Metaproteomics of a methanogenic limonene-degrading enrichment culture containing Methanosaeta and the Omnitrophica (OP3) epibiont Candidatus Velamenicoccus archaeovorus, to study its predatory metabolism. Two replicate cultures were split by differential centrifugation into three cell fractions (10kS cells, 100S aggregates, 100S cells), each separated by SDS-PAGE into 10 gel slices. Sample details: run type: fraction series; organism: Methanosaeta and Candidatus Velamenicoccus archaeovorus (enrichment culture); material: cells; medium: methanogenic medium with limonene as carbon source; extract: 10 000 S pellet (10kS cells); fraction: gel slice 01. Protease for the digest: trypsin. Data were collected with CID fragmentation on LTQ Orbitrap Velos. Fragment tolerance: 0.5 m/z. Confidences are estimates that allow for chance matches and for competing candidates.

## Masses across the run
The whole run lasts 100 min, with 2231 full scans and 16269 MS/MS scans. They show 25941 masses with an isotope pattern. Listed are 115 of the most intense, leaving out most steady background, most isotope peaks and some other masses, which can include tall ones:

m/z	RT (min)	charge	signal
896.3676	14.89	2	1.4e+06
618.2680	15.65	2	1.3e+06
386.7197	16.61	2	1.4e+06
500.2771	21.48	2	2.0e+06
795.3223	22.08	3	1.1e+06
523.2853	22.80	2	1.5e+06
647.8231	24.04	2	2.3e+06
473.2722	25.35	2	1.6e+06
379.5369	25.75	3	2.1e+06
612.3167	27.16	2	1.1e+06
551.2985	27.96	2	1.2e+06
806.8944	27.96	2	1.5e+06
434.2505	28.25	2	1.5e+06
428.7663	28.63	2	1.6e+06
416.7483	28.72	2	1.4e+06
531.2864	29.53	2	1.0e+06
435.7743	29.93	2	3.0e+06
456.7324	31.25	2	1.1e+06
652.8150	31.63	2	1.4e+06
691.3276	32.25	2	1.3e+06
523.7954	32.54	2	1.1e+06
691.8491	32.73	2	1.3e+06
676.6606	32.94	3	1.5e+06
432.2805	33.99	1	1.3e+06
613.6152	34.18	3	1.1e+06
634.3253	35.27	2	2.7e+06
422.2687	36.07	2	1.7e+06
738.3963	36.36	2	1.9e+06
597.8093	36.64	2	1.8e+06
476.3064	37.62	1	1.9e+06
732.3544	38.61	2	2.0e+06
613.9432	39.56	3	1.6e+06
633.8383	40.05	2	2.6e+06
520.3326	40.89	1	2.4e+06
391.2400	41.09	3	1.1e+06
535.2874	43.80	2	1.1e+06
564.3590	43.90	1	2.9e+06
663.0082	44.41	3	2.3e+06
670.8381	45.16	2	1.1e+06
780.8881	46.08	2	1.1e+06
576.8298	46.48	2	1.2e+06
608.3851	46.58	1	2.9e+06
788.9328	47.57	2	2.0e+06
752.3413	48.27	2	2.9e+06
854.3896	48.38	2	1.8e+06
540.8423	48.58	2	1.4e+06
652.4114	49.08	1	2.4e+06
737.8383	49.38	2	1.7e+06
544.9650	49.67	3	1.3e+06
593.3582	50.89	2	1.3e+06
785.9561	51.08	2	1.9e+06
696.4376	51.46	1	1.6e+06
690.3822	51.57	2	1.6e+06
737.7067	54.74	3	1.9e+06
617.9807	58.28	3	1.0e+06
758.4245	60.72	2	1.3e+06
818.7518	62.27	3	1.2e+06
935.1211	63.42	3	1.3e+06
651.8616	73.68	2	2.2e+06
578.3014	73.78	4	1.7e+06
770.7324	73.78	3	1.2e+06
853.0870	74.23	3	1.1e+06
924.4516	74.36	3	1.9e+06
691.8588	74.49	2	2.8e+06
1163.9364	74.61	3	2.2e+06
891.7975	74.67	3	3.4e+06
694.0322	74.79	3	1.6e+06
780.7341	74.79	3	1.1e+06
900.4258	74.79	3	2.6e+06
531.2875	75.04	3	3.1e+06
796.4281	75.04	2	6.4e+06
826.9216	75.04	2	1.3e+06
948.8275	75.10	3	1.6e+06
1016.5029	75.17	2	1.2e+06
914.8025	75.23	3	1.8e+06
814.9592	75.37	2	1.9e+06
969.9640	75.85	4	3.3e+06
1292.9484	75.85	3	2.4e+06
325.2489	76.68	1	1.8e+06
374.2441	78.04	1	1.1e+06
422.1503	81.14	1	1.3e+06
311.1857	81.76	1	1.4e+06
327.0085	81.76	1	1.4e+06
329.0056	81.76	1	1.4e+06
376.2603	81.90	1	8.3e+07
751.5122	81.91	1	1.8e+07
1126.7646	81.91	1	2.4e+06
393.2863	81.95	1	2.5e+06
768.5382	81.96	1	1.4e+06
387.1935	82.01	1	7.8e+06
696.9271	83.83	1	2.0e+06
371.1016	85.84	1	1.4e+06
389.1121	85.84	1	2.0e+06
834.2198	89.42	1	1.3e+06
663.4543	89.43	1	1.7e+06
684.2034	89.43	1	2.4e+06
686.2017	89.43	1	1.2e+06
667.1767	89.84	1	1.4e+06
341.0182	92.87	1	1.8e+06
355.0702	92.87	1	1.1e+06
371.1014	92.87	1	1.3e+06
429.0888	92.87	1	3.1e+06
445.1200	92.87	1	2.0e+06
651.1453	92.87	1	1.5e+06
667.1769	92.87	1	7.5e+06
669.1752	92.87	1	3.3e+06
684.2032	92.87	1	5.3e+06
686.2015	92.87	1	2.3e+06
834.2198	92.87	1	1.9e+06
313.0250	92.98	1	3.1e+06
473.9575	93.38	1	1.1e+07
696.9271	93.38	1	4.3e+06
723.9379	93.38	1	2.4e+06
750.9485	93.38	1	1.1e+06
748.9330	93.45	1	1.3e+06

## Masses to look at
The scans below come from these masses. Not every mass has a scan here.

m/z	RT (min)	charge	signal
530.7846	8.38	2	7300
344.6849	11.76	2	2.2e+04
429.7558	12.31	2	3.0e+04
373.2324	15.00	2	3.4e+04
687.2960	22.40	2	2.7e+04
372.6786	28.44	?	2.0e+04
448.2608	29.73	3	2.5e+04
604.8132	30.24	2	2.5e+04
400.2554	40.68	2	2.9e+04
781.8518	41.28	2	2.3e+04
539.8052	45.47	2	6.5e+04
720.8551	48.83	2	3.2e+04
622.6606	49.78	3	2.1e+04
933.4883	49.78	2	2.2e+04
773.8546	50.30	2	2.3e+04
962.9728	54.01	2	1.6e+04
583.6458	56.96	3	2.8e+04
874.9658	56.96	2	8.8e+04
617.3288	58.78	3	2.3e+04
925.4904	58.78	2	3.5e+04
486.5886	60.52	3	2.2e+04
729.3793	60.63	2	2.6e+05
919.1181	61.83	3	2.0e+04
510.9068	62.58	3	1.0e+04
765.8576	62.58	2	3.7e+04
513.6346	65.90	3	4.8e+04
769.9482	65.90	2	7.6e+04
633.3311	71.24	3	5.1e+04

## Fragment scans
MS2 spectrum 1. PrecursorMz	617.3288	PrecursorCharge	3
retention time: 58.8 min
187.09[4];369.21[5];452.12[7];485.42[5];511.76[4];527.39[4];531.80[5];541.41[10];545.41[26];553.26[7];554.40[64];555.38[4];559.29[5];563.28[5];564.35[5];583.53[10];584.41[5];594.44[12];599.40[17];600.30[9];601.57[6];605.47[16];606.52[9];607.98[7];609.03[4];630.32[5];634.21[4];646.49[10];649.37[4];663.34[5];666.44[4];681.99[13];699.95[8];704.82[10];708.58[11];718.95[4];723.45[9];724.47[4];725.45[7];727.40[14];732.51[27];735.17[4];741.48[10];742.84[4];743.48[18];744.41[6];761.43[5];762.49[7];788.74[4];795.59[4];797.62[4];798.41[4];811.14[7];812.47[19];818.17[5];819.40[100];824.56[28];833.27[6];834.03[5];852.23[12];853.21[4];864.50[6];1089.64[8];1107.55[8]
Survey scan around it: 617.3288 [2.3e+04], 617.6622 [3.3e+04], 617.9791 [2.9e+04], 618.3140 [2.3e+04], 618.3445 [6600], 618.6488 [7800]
Fragment matches: 553.26 y5, 666.44 y6 +L, 723.45 y7 +G, 824.56 y8 +T, 1107.55 y11 +PEG, 554.40 y11++, 741.48 y15++, 369.21 b4, 541.41 b6 +TA, 743.48 b8 +AM, 485.42 b10++ +PE, 699.95 b15++, 864.50 y9-NH3, 1089.64 y11-H2O, 545.41 y11-H2O++, 646.49 y13-H2O++, 681.99 y14-H2O++, 732.51 y15-H2O++, 594.44 b7-H2O, 725.45 b8-H2O, 724.47 y7 isotope, 744.41 b8 isotope
Possible sequences:
* IAAITAAMPEGTGLTSFAK - confident, 99%

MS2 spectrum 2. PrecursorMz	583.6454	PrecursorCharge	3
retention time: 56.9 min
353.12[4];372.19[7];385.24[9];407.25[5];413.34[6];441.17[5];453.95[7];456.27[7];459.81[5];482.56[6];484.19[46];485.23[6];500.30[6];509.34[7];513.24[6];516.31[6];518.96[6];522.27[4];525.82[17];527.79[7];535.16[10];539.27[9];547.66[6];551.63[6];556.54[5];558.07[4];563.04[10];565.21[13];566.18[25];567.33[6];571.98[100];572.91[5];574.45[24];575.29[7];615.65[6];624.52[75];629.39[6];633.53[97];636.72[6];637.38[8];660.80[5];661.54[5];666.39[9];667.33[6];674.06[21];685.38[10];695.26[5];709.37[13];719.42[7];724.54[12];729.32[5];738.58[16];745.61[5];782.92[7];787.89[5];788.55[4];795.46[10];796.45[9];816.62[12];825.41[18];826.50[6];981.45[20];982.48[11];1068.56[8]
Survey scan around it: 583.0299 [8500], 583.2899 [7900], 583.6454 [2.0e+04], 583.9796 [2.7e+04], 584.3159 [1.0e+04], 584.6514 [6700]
Fragment matches: 407.25 y3 +FLK, 637.38 y5 +MV, 724.54 y6 +S, 527.79 y9++ +TQT, 633.53 y11++ +PN, 385.24 b4, 484.19 b5 +V, 513.24 b10++, 624.52 y11-H2O++, 674.06 y12-H2O++, 738.58 y13-H2O++, 816.62 y15-H2O++, 825.41 y7 or y15++, 485.23 b5 isotope
Possible sequences:
* VGVEVPNTQTSMVFLK - confident, 99%

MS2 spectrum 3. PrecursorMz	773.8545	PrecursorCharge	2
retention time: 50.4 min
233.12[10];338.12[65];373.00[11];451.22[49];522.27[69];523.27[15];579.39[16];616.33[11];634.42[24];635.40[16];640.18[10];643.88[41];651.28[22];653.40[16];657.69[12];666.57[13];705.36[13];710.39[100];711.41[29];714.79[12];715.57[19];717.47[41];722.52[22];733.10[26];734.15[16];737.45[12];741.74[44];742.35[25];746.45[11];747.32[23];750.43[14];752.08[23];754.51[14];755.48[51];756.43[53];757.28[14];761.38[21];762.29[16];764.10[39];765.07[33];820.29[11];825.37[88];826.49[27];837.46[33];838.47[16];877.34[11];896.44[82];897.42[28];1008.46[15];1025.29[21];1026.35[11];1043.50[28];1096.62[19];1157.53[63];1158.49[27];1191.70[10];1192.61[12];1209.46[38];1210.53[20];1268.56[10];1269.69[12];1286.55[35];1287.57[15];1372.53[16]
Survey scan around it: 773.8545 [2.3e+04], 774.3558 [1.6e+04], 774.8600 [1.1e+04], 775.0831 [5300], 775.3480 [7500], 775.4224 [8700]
Fragment matches: 338.12 y2 +YR, 451.22 y3 +I, 522.27 y4 +A, 653.40 y5 +M, 710.39 y6 +G, 825.37 y7 +D, 896.44 y8 +A, 1043.50 y9 +M[Oxidation], 1157.53 y10 +N, 579.39 y10++, 1286.55 y11 +E, 643.88 y11++, 717.47 y12++ +F, 651.28 b5, 837.46 b7 +AD, 1025.29 b9 +GM, 1209.46 b11 +AI, 1372.53 b12 +Y, 1268.56 y11-H2O, 705.36 b6-NH3, 820.29 b7-NH3, 877.34 b8-NH3, 1008.46 b9-NH3, 233.12 a2, 523.27 y4 isotope, 711.41 y6 isotope, 826.49 y7 isotope, 838.47 b7 isotope, 897.42 y8 isotope, 1026.35 b9 isotope, 1158.49 y10 isotope, 1210.53 b11 isotope, 1287.57 y11 isotope
Possible sequences:
* LFENM[Oxidation]ADGMAIYR - confident, 99%

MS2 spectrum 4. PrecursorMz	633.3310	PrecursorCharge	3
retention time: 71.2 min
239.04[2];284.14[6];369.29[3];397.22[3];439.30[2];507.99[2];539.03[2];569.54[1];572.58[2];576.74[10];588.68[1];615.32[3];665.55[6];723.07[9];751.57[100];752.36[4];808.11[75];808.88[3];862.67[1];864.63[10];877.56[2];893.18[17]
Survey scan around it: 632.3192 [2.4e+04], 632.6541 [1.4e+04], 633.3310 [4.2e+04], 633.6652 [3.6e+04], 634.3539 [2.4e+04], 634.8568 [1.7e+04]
Fragment matches: 877.56 y7, 439.30 y7++, 507.99 y8++ +H, 572.58 y9++ +E, 665.55 y10++ +W, 723.07 y11++ +D, 751.57 y12++ +G, 808.11 y13++ +I, 864.63 y14++ +I, 576.74 y14+++, 893.18 y15++ +G, 284.14 b3 +LGI, 397.22 b4 +I, 369.29 a4
Possible sequences:
* LGIIGDWEHPYLTLDR - confident, 99%

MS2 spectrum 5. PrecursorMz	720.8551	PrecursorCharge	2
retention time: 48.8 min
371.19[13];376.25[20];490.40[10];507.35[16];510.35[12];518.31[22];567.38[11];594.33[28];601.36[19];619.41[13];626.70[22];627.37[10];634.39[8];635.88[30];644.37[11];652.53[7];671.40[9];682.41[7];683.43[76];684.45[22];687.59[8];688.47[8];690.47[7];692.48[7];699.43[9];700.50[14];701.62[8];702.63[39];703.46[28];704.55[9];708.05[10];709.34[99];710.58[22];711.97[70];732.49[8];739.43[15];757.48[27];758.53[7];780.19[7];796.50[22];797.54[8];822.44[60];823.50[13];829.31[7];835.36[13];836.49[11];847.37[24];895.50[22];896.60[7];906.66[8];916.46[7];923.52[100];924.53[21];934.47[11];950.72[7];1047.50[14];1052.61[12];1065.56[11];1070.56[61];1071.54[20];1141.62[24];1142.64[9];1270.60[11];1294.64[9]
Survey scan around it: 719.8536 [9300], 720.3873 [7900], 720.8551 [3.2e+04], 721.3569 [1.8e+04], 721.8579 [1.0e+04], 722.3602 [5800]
Fragment matches: 376.25 y3 +TQK, 507.35 y4 +M, 594.33 y5 +S, 709.34 y6 +D, 822.44 y7 +L, 923.52 y8 +T, 1070.56 y9 +F, 1141.62 y10 +A, 1270.60 y11 +E, 635.88 y11++, 671.40 y12++ +A, 371.19 b4, 518.31 b5 +F, 619.41 b6 +T, 732.49 b7 +L, 847.37 b8 +D, 934.47 b9 +S, 1065.56 b10 +M, 1294.64 b12 +TQ, 601.36 b6-H2O, 829.31 b8-H2O, 916.46 b9-H2O, 1047.50 b10-H2O, 711.97 precursor-H2O++, 823.50 y7 isotope, 924.53 y8 isotope, 1071.54 y9 isotope, 1142.64 y10 isotope
Possible sequences:
* VAEAFTLDSMTQK - confident, 99%

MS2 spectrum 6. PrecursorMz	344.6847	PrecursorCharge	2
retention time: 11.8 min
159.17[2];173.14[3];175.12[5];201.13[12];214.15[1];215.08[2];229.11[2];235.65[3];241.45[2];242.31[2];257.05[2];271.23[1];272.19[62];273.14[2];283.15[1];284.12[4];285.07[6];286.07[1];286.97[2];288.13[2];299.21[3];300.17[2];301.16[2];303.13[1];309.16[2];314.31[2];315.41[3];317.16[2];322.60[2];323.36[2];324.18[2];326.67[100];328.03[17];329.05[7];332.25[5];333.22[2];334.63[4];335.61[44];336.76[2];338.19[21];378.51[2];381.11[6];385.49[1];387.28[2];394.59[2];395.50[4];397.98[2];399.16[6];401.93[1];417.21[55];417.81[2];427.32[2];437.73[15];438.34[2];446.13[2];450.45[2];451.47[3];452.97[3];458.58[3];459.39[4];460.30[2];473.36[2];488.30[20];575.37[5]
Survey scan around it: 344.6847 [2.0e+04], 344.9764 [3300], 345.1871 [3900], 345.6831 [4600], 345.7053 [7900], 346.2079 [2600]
Fragment matches: no ion series assigned
Possible sequences: no confident match

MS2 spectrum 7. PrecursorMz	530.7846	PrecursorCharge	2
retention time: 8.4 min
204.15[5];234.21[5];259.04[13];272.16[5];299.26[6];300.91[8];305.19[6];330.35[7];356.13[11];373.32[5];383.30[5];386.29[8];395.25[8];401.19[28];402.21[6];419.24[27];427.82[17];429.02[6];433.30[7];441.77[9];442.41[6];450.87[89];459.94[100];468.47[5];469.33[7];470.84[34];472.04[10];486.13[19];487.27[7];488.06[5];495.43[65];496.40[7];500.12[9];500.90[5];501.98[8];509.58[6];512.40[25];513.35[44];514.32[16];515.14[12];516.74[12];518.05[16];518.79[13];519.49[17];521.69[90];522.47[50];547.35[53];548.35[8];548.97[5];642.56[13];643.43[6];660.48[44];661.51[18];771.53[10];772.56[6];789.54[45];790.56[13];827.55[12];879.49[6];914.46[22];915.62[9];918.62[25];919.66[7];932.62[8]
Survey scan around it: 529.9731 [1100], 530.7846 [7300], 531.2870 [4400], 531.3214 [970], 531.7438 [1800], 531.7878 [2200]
Fragment matches: 234.21 y2 +SK, 305.19 y3 +A, 419.24 y4 +N, 547.35 y5 +K, 660.48 y6 +I, 789.54 y7 +E, 395.25 y7++, 918.62 y8 +E, 459.94 y8++, 495.43 y9++ +A, 272.16 b3 +AAE, 401.19 b4 +E, 514.32 b5 +I, 827.55 b8 +KNA, 914.46 b9 +S, 771.53 y7-H2O, 383.30 b4-H2O, 373.32 a4, 642.56 b6 or y6-H2O, 521.69 precursor-H2O++, 548.35 y5 isotope, 661.51 y6 isotope, 790.56 y7 isotope, 915.62 b9 isotope, 919.66 y8 isotope
Possible sequences:
* AAEEIKNASK - confident, 99%

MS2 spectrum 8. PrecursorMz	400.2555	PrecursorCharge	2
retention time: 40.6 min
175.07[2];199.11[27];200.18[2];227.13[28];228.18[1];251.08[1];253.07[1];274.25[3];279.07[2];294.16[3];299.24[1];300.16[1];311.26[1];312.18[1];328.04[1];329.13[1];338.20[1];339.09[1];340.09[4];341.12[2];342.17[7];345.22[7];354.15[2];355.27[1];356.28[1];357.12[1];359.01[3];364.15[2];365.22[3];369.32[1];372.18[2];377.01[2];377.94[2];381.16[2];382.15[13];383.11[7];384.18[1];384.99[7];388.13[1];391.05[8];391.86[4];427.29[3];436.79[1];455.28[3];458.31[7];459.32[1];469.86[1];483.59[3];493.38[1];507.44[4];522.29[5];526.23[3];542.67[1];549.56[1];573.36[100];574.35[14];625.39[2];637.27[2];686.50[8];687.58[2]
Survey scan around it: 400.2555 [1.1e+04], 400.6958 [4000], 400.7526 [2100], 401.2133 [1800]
Fragment matches: 175.07 y1 +R, 274.25 y2 +V, 345.22 y3 +A, 458.31 y4 +L, 573.36 y5 +D, 686.50 y6 +L, 227.13 b2 +IL, 342.17 b3 +D, 455.28 b4 +L, 526.23 b5 +A, 199.11 a2, 427.29 a4, 391.05 precursor-H2O++, 459.32 y4 isotope, 574.35 y5 isotope, 687.58 y6 isotope
Possible sequences:
* ILDLAVR - confident, 99%

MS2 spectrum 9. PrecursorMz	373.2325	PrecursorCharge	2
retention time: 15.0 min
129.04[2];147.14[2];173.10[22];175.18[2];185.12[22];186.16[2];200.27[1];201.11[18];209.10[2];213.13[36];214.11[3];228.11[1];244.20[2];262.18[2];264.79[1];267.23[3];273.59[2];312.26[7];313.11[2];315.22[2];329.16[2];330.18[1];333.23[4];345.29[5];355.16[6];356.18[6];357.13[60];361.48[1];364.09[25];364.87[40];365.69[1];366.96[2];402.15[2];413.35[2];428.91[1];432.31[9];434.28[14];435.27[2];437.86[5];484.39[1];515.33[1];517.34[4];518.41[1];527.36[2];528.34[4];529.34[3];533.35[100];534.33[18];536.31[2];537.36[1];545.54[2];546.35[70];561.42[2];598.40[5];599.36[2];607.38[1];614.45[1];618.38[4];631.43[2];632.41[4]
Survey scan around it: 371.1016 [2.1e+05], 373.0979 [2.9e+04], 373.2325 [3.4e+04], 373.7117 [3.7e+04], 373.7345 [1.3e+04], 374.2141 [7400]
Fragment matches: 333.23 y3 +ASR, 434.28 y4 +T, 533.35 y5 +V, 267.23 y5++, 632.41 y6 +V, 213.13 b2 +IV, 312.26 b3 +V, 413.35 b4 +T, 244.20 y2-H2O, 315.22 y3-H2O, 185.12 a2, 364.09 precursor-H2O++, 435.27 y4 isotope, 534.33 y5 isotope
Possible sequences:
* IVVTASR - confident, 99%

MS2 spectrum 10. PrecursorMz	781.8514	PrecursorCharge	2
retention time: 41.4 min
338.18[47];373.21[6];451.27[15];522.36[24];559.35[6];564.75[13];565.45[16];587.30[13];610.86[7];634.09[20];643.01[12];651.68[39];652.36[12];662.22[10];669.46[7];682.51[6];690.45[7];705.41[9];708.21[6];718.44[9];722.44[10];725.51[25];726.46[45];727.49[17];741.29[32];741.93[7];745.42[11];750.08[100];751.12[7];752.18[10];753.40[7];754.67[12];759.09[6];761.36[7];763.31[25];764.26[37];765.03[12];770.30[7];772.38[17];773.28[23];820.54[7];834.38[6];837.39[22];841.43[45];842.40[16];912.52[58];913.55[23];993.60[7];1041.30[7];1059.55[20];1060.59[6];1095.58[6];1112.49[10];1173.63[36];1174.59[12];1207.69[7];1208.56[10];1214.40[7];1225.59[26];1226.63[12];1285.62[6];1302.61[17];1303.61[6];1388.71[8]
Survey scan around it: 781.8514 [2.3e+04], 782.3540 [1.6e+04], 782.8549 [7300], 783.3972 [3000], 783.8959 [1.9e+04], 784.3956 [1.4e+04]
Compared with scan 3, this peptide measures about 15.99 Da heavier. The peaks in common include scan 3's b7, y2, y3 and y4. Shifted by that mass: that scan's b11 to 1225.59, b12 to 1388.71, y5 to 669.46, y6 to 726.46, y7 to 841.43.
Fragment matches: 338.18 y2 +YR, 451.27 y3 +I, 522.36 y4 +A, 669.46 y5 +M[Oxidation], 726.46 y6 +G, 841.43 y7 +D, 912.52 y8 +A, 1059.55 y9 +M[Oxidation], 1173.63 y10 +N, 587.30 y10++, 1302.61 y11 +E, 651.68 y11++, 725.51 y12++ +F, 722.44 b6, 837.39 b7 +D, 1112.49 b10 +GM[Oxidation]A, 1225.59 b11 +I, 1388.71 b12 +Y, 1285.62 y11-NH3, 643.01 y11-H2O++, 373.21 b3-NH3, 705.41 b6-NH3, 1095.58 b10-NH3, 1207.69 b11-H2O, 1208.56 b11-NH3, 727.49 y6 isotope, 842.40 y7 isotope, 913.55 y8 isotope, 1060.59 y9 isotope, 1174.59 y10 isotope, 1226.63 b11 isotope, 1303.61 y11 isotope
Possible sequences:
* LFENM[Oxidation]ADGM[Oxidation]AIYR - confident, 99%

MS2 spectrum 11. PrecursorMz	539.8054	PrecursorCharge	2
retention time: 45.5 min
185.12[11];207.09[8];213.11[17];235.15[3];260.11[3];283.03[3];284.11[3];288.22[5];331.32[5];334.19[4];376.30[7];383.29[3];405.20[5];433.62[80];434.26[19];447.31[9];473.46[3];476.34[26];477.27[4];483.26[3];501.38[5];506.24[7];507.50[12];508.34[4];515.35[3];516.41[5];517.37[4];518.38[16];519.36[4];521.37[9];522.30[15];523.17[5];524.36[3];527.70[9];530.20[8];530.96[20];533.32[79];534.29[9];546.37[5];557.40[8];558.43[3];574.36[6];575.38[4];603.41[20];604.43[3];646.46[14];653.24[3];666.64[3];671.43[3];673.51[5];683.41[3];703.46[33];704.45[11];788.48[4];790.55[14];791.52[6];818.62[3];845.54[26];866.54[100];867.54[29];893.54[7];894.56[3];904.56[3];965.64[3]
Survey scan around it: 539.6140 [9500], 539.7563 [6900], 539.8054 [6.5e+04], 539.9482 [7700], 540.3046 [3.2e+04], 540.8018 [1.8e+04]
Fragment matches: 476.34 y4, 533.32 y5 +G, 646.46 y6 +I, 703.46 y7 +G, 866.54 y8 +Y, 433.62 y8++, 965.64 y9 +V, 213.11 b2 +IV, 376.30 b3 +Y, 546.37 b5 +GI, 603.41 b6 +G, 904.56 b9 +PGF, 515.35 y5-H2O, 516.41 y5-NH3, 185.12 a2, 518.38 a5, 530.96 precursor-H2O++, 477.27 y4 isotope, 534.29 y5 isotope, 604.43 b6 isotope, 704.45 y7 isotope, 867.54 y8 isotope
Possible sequences:
* IVYGIGPGFR - confident, 99%

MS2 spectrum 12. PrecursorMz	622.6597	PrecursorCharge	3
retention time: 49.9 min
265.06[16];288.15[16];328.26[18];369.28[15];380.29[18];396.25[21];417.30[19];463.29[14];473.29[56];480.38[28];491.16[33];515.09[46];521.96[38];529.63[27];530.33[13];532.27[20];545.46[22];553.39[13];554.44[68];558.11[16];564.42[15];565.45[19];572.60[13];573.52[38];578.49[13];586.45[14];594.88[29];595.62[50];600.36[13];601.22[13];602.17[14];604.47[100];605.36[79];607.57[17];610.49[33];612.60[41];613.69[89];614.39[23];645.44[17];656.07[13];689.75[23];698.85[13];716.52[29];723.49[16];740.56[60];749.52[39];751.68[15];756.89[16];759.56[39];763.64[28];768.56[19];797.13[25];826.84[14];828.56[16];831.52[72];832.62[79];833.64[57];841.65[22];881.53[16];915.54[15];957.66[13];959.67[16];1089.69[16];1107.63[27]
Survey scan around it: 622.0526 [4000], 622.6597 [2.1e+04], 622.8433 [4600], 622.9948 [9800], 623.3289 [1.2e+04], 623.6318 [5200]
Compared with scan 1, this peptide measures about 15.99 Da heavier. Recurring here: that scan's b4, y5, y7, y11 and y11++. Moved by the same mass, divided by the ion's charge: that scan's b8 to 759.56, y15++ to 749.52.
Fragment matches: 553.39 y5, 723.49 y7 +GL, 881.53 y9 +GT, 1107.63 y11 +PE, 554.44 y11++, 749.52 y15++, 841.65 y17++ +AI, 369.28 b4, 612.60 b7 +TAA, 759.56 b8 +M[Oxidation], 521.96 b11++ +PEG, 572.60 b12++ +T, 751.68 b16++, 698.85 y14++ or b15-H2O++
Possible sequences:
* IAAITAAM[Oxidation]PEGTGLTSFAK - probable, 90%

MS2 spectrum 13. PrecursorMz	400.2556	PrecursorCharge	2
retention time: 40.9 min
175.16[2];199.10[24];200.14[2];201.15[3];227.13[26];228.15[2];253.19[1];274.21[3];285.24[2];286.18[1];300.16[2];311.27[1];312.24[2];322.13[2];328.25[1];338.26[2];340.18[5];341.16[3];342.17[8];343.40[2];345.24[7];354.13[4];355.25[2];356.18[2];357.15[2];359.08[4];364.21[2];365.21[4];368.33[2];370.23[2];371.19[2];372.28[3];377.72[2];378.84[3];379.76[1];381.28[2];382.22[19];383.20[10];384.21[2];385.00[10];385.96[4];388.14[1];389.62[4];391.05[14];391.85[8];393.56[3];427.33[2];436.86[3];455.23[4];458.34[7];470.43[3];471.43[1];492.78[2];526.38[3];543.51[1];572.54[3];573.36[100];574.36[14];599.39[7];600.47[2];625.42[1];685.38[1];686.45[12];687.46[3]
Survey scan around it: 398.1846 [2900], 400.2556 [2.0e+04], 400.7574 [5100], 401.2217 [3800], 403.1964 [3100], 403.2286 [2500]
The same precursor as scan 8 and at about the same time. The peaks in common include scan 8's b3, b4, b5, y2, y3, y4, y5 and y6.
Fragment matches: 274.21 y2 +VR, 345.24 y3 +A, 458.34 y4 +L, 573.36 y5 +D, 686.45 y6 +L, 227.13 b2 +IL, 342.17 b3 +D, 455.23 b4 +L, 526.38 b5 +A, 199.10 a2, 391.05 precursor-H2O++, 574.36 y5 isotope, 687.46 y6 isotope
Possible sequences:
* ILDLAVR - confident, 99%

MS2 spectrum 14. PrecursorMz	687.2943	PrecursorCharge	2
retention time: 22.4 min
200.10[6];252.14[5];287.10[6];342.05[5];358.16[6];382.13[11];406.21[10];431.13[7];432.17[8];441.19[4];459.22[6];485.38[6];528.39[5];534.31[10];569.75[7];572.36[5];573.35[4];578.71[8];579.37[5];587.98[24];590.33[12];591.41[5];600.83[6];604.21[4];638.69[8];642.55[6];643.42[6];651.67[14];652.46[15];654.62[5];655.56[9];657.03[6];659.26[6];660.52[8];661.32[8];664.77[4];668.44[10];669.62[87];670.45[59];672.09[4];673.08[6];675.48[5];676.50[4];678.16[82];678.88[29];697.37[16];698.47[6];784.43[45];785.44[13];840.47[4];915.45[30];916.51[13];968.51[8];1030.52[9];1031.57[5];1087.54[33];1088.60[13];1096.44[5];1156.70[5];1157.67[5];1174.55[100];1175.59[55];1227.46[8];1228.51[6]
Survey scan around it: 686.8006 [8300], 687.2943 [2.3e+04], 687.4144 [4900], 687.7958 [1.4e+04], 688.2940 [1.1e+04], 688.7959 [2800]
Fragment matches: 406.21 y3 +QMK, 534.31 y4 +Q, 697.37 y5 +Y, 784.43 y6 +S, 915.45 y7 +M, 1030.52 y8 +D, 1087.54 y9 +G, 1174.55 y10 +S, 587.98 y10++, 200.10 b2 +AQ, 287.10 b3 +S, 459.22 b5 +GD, 590.33 b6 +M, 840.47 b8 +SY, 968.51 b9 +Q, 1096.44 b10 +Q, 1227.46 b11 +M, 441.19 b5-H2O, 572.36 b6-H2O, 659.26 b7-H2O, 678.16 precursor-H2O++, 591.41 b6 isotope, 698.47 y5 isotope, 785.44 y6 isotope, 916.51 y7 isotope, 1031.57 y8 isotope, 1088.60 y9 isotope, 1175.59 y10 isotope, 1228.51 b11 isotope
Possible sequences:
* AQSGDMSYQQMK - confident, 99%

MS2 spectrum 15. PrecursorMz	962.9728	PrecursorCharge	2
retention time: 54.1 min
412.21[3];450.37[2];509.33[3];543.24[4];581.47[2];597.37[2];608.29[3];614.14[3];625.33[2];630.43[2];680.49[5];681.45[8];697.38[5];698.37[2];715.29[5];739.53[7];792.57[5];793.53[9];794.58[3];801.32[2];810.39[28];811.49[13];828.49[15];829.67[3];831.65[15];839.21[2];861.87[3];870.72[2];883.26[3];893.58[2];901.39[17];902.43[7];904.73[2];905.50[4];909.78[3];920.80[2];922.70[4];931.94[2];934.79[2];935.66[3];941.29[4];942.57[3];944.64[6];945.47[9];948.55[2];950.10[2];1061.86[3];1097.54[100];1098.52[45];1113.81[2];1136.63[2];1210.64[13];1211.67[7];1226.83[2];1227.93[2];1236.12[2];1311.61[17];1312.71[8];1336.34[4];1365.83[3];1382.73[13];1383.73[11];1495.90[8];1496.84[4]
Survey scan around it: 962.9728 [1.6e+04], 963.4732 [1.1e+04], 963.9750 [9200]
Fragment matches: 509.33 y4, 681.45 y6 +GD, 901.39 y8 +GY, 1097.54 y10 +PV, 1210.64 y11 +L, 1311.61 y12 +T, 1382.73 y13 +A, 1495.90 y14 +I, 543.24 b5, 715.29 b7 +AT, 828.49 b8 +L, 412.21 b4-H2O, 597.37 b6-NH3, 697.38 b7-H2O, 810.39 b8-H2O, 829.67 b8 isotope, 902.43 y8 isotope, 1098.52 y10 isotope, 1211.67 y11 isotope, 1312.71 y12 isotope, 1383.73 y13 isotope, 1496.84 y14 isotope
Possible sequences:
* NDTVIATLPVGYGDGYNR - confident, 99%

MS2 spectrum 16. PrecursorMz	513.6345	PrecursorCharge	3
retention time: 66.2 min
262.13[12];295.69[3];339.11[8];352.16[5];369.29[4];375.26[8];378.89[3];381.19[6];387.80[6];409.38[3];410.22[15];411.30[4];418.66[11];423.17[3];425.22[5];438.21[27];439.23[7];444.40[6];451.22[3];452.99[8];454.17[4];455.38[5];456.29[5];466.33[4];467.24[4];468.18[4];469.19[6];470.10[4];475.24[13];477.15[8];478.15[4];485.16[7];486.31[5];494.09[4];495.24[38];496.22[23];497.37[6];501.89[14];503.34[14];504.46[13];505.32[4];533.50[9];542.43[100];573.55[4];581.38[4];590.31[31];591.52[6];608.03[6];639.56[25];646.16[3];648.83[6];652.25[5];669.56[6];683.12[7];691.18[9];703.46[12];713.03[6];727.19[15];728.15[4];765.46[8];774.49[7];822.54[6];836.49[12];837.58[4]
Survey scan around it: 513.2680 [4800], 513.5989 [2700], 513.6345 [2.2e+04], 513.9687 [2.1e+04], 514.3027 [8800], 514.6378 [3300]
Fragment matches: 262.13 y2 +SR, 375.26 y3 +L, 503.34 y4 +Q, 590.31 y5 +S, 703.46 y6 +I, 774.49 y7 +A, 387.80 y7++, 444.40 y8++ +I, 542.43 y10++ +PV, 456.29 b4, 765.46 b7 +PVI, 836.49 b8 +A, 418.66 b8++, 475.24 b9++ +I, 639.56 b12++ +SQL, 533.50 y10-H2O++, 339.11 b3-H2O, 438.21 b4-H2O, 837.58 b8 isotope
Possible sequences:
* ELNVPVIAISQLSR - confident, 99%

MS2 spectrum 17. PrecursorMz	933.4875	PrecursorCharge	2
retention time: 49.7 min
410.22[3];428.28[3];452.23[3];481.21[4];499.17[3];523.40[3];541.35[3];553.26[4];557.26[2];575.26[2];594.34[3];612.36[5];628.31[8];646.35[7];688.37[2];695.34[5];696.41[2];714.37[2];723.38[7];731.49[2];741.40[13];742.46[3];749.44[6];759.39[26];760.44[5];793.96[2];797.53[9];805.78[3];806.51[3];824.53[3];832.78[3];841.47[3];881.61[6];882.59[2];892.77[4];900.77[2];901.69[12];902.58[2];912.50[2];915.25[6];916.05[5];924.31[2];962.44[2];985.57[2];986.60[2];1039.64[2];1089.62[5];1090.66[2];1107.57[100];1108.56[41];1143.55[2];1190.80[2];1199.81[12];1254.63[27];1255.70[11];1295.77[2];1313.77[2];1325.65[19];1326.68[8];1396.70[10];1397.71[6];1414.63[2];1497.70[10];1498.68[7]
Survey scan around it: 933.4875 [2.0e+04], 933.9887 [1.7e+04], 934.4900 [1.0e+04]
The same neutral mass as scan 12, at another charge and at about the same time. Shared peaks include that scan's b7, b8, y5, y7, y9, y11, y15++ and y17++.
Fragment matches: 553.26 y5, 723.38 y7 +GL, 824.53 y8 +T, 881.61 y9 +G, 1107.57 y11 +PE, 1254.63 y12 +M[Oxidation], 1325.65 y13 +A, 1396.70 y14 +A, 1497.70 y15 +T, 749.44 y15++, 841.47 y17++ +AI, 541.35 b6, 612.36 b7 +A, 759.39 b8 +M[Oxidation], 985.57 b10 +PE, 1143.55 b12 +GT, 1313.77 b14 +GL, 1414.63 b15 +T, 1089.62 y11-H2O, 523.40 b6-H2O, 594.34 b7-H2O, 741.40 b8-H2O, 1295.77 b14-H2O, 742.46 b8-H2O isotope, 760.44 b8 isotope, 882.59 y9 isotope, 1090.66 y11-H2O isotope, 1108.56 y11 isotope, 1255.70 y12 isotope, 1326.68 y13 isotope, 1397.71 y14 isotope, 1498.68 y15 isotope
Possible sequences:
* IAAITAAM[Oxidation]PEGTGLTSFAK - confident, 99%

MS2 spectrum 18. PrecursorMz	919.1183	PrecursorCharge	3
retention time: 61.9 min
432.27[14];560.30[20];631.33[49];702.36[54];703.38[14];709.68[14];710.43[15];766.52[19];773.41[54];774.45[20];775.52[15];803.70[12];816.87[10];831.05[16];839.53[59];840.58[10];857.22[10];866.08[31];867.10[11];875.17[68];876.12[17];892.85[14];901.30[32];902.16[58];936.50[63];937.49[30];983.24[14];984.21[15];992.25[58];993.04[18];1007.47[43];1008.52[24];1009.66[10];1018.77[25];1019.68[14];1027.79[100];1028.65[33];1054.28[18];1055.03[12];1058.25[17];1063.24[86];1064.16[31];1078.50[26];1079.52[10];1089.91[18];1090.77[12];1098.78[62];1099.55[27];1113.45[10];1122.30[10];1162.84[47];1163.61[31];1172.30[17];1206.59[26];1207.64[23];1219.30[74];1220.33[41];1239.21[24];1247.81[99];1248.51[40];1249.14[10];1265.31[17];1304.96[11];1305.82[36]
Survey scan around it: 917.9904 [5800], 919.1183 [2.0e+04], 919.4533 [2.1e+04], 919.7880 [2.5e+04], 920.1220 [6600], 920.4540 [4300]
Fragment matches: 432.27 y4, 560.30 y5 +Q, 631.33 y6 +A, 702.36 y7 +A, 773.41 y8 +A, 936.50 y9 +Y, 1007.47 y10 +A, 1078.50 y11 +A, 1206.59 y13 +GA, 1058.25 y23++, 1122.30 y24++ +Q, 839.53 b17++, 875.17 b18++ +A, 992.25 b20++ +AY, 1027.79 b21++ +A, 1063.24 b22++ +A, 1098.78 b23++ +A, 1162.84 b24++ +Q, 1219.30 b25++ +L, 1247.81 b26++ +G, 766.52 b15-H2O++, 866.08 b18-H2O++, 703.38 y7 isotope, 774.45 y8 isotope, 937.49 y9 isotope, 1008.52 y10 isotope, 1079.52 y11 isotope, 1207.64 y13 isotope
Possible sequences:
* NLWVQPSSHDAGGSIGAAAYAAAQLGDK - confident, 99%

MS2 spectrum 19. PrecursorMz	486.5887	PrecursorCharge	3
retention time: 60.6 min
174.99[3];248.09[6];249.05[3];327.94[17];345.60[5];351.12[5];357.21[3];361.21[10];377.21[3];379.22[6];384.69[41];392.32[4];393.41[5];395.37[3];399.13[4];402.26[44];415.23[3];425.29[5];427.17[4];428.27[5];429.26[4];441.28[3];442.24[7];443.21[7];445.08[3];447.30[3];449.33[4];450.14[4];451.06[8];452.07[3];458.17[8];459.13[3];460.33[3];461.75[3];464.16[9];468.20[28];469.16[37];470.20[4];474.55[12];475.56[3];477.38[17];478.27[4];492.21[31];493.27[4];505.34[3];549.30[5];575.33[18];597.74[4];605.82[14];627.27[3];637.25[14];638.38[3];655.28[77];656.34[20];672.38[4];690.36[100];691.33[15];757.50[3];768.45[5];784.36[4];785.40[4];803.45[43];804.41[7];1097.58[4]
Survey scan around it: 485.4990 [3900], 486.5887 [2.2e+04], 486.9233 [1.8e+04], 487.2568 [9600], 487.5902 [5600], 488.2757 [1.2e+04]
Fragment matches: 248.09 y2 +TK, 361.21 y3 +L, 460.33 y4 +V, 575.33 y5 +D, 690.36 y6 +D, 345.60 y6++, 803.45 y7 +L, 402.26 y7++, 379.22 b4, 492.21 b5 +I, 655.28 b6 +Y, 327.94 b6++, 768.45 b7 +L, 384.69 b7++, 1097.58 b10 +DDV, 549.30 b10++, 605.82 b11++ +L, 672.38 y6-H2O, 785.40 y7-H2O, 637.25 b6-H2O, 351.12 a4, 464.16 a5, 493.27 b5 isotope, 638.38 b6-H2O isotope, 691.33 y6 isotope, 804.41 y7 isotope
Possible sequences:
* TGGYIYLDDVLTK - confident, 99%

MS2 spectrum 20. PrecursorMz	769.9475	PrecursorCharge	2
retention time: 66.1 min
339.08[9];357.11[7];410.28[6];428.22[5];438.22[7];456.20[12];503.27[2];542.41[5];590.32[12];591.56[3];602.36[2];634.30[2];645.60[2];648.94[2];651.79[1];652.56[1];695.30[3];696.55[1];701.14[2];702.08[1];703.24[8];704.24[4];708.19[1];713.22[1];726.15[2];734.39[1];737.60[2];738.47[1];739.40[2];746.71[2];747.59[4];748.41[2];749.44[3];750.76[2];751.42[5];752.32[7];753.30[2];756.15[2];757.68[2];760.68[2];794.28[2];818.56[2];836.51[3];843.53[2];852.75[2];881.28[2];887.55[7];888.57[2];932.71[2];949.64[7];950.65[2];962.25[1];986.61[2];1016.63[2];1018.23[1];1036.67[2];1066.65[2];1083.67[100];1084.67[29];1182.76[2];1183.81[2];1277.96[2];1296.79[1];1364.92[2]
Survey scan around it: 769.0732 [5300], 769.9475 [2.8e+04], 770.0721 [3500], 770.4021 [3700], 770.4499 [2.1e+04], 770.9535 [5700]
Same neutral mass as scan 16, at another charge and at about the same time. Recurring here: scan 16's b4, b8, y4, y5 and y10++.
Fragment matches: 503.27 y4, 590.32 y5 +S, 887.55 y8 +IAI, 986.61 y9 +V, 1083.67 y10 +P, 542.41 y10++, 1182.76 y11 +V, 357.11 b3 +ELN, 456.20 b4 +V, 836.51 b8, 949.64 b9 +I, 339.08 b3-H2O, 438.22 b4-H2O, 634.30 b6-H2O, 747.59 b7-H2O, 428.22 a4, 888.57 y8 isotope, 950.65 b9 isotope, 1084.67 y10 isotope, 1183.81 y11 isotope
Possible sequences:
* ELNVPVIAISQLSR - confident, 99%

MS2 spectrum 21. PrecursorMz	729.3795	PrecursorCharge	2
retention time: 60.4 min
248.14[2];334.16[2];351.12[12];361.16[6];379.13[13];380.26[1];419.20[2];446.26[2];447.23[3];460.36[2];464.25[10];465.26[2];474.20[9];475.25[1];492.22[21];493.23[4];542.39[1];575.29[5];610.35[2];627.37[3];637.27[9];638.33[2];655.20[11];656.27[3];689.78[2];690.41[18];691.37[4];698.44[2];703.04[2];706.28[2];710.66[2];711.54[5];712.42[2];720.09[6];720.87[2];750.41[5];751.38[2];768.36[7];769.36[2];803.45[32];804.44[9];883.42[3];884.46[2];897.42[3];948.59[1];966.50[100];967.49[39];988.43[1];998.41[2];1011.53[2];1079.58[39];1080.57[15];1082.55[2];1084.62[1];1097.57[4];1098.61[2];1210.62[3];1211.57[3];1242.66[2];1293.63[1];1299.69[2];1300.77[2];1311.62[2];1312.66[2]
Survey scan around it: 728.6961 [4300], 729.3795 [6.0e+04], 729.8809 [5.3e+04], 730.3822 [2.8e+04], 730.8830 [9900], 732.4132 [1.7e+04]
The same neutral mass as scan 19, at another charge and at about the same time. Recurring here: that scan's b6, b7, b10, y2, y4, y5, y6 and y7.
Fragment matches: 248.14 y2 +TK, 460.36 y4 +VL, 575.29 y5 +D, 690.41 y6 +D, 803.45 y7 +L, 966.50 y8 +Y, 1079.58 y9 +I, 1242.66 y10 +Y, 1299.69 y11 +G, 379.13 b4, 492.22 b5 +I, 655.20 b6 +Y, 768.36 b7 +L, 883.42 b8 +D, 998.41 b9 +D, 1097.57 b10 +V, 1210.62 b11 +L, 1311.62 b12 +T, 474.20 b5-H2O, 637.27 b6-H2O, 750.41 b7-H2O, 1293.63 b12-H2O, 351.12 a4, 464.25 a5, 627.37 a6, 380.26 b4 isotope, 475.25 b5-H2O isotope, 493.23 b5 isotope, 638.33 b6-H2O isotope, 656.27 b6 isotope, 691.37 y6 isotope, 769.36 b7 isotope, 804.44 y7 isotope, 884.46 b8 isotope, 967.49 y8 isotope, 1080.57 y9 isotope, 1098.61 b10 isotope, 1211.57 b11 isotope, 1300.77 y11 isotope, 1312.66 b12 isotope
Possible sequences:
* TGGYIYLDDVLTK - confident, 99%

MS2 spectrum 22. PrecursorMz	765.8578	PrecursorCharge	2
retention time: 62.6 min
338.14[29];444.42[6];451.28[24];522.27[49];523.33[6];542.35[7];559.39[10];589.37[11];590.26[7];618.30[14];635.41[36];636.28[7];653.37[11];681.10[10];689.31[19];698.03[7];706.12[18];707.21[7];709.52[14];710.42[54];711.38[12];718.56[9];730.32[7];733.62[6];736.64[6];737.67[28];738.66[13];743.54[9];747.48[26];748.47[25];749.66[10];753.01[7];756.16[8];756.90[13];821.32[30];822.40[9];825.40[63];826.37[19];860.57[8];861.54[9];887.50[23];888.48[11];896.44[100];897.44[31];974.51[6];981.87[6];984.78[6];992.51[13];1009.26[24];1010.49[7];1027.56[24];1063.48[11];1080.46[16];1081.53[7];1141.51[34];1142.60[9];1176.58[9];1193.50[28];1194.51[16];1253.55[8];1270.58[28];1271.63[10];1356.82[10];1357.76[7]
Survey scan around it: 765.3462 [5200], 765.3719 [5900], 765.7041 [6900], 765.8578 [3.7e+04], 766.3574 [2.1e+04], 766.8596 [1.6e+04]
Against scan 3, the neutral mass is about 15.99 Da lighter. Shared peaks include scan 3's y2, y3, y4, y5, y6, y7 and y8. Moved by the same mass: that scan's b7 to 821.32, b11 to 1193.50, y9 to 1027.56, y10 to 1141.51, y11 to 1270.58.
Fragment matches: 338.14 y2 +YR, 451.28 y3 +I, 522.27 y4 +A, 653.37 y5 +M, 710.42 y6 +G, 825.40 y7 +D, 896.44 y8 +A, 1027.56 y9 +M, 1141.51 y10 +N, 1270.58 y11 +E, 709.52 y12++ +F, 821.32 b7, 1080.46 b10 +GMA, 1193.50 b11 +I, 1253.55 y11-NH3, 618.30 b5-NH3, 689.31 b6-NH3, 1063.48 b10-NH3, 1176.58 b11-NH3, 635.41 b5 or y5-H2O, 756.90 precursor-H2O++, 523.33 y4 isotope, 711.38 y6 isotope, 822.40 b7 isotope, 826.37 y7 isotope, 897.44 y8 isotope, 1081.53 b10 isotope, 1142.60 y10 isotope, 1194.51 b11 isotope, 1271.63 y11 isotope
Possible sequences:
* LFENMADGMAIYR - confident, 99%

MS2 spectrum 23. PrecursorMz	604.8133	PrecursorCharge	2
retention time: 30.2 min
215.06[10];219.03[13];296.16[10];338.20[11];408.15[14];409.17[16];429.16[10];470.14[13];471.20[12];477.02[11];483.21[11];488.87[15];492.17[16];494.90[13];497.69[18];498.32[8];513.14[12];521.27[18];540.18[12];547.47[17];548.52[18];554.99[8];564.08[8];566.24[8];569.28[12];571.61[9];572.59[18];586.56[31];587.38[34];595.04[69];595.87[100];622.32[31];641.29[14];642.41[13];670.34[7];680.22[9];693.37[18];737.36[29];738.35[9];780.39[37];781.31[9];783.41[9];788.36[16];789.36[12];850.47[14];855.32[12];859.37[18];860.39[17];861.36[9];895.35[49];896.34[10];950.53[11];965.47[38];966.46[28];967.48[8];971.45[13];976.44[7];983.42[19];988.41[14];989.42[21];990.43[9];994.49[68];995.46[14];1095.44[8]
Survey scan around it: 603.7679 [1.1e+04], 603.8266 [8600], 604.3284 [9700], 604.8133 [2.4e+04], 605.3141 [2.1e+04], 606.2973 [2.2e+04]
Fragment matches: 408.15 y3 +M[Oxidation]NK, 521.27 y4 +L, 622.32 y5 +T, 693.37 y6 +A, 780.39 y7 +S, 895.35 y8 +D, 994.49 y9 +V, 1095.44 y10 +T, 548.52 y10++, 215.06 b2 +IT, 429.16 b4 +VD, 587.38 b6 +SA, 976.44 y9-H2O, 296.16 b3-H2O, 569.28 b6-H2O, 670.34 b7-H2O, 783.41 b8-H2O, 595.87 precursor-H2O++, 781.31 y7 isotope, 896.34 y8 isotope, 995.46 y9 isotope
Possible sequences:
* ITVDSATLM[Oxidation]NK - confident, 99%

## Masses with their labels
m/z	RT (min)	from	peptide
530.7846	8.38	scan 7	AAEEIKNASK
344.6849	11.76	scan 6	unlabelled
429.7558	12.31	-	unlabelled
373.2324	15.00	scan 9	IVVTASR
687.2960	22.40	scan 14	AQSGDMSYQQMK
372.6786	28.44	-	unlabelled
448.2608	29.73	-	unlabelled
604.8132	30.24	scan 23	ITVDSATLM[Oxidation]NK
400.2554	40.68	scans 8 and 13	ILDLAVR
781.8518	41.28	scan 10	LFENM[Oxidation]ADGM[Oxidation]AIYR
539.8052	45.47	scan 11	IVYGIGPGFR
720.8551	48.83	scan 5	VAEAFTLDSMTQK
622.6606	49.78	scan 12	IAAITAAM[Oxidation]PEGTGLTSFAK
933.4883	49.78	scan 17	IAAITAAM[Oxidation]PEGTGLTSFAK
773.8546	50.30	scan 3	LFENM[Oxidation]ADGMAIYR
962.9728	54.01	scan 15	NDTVIATLPVGYGDGYNR
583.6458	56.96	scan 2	VGVEVPNTQTSMVFLK
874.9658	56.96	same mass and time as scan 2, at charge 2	VGVEVPNTQTSMVFLK
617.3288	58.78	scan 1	IAAITAAMPEGTGLTSFAK
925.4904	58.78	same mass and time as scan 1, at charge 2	IAAITAAMPEGTGLTSFAK
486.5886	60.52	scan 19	TGGYIYLDDVLTK
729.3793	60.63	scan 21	TGGYIYLDDVLTK
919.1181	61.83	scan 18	NLWVQPSSHDAGGSIGAAAYAAAQLGDK
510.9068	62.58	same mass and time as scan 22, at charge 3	LFENMADGMAIYR
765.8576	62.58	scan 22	LFENMADGMAIYR
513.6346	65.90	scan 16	ELNVPVIAISQLSR
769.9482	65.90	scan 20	ELNVPVIAISQLSR
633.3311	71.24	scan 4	LGIIGDWEHPYLTLDR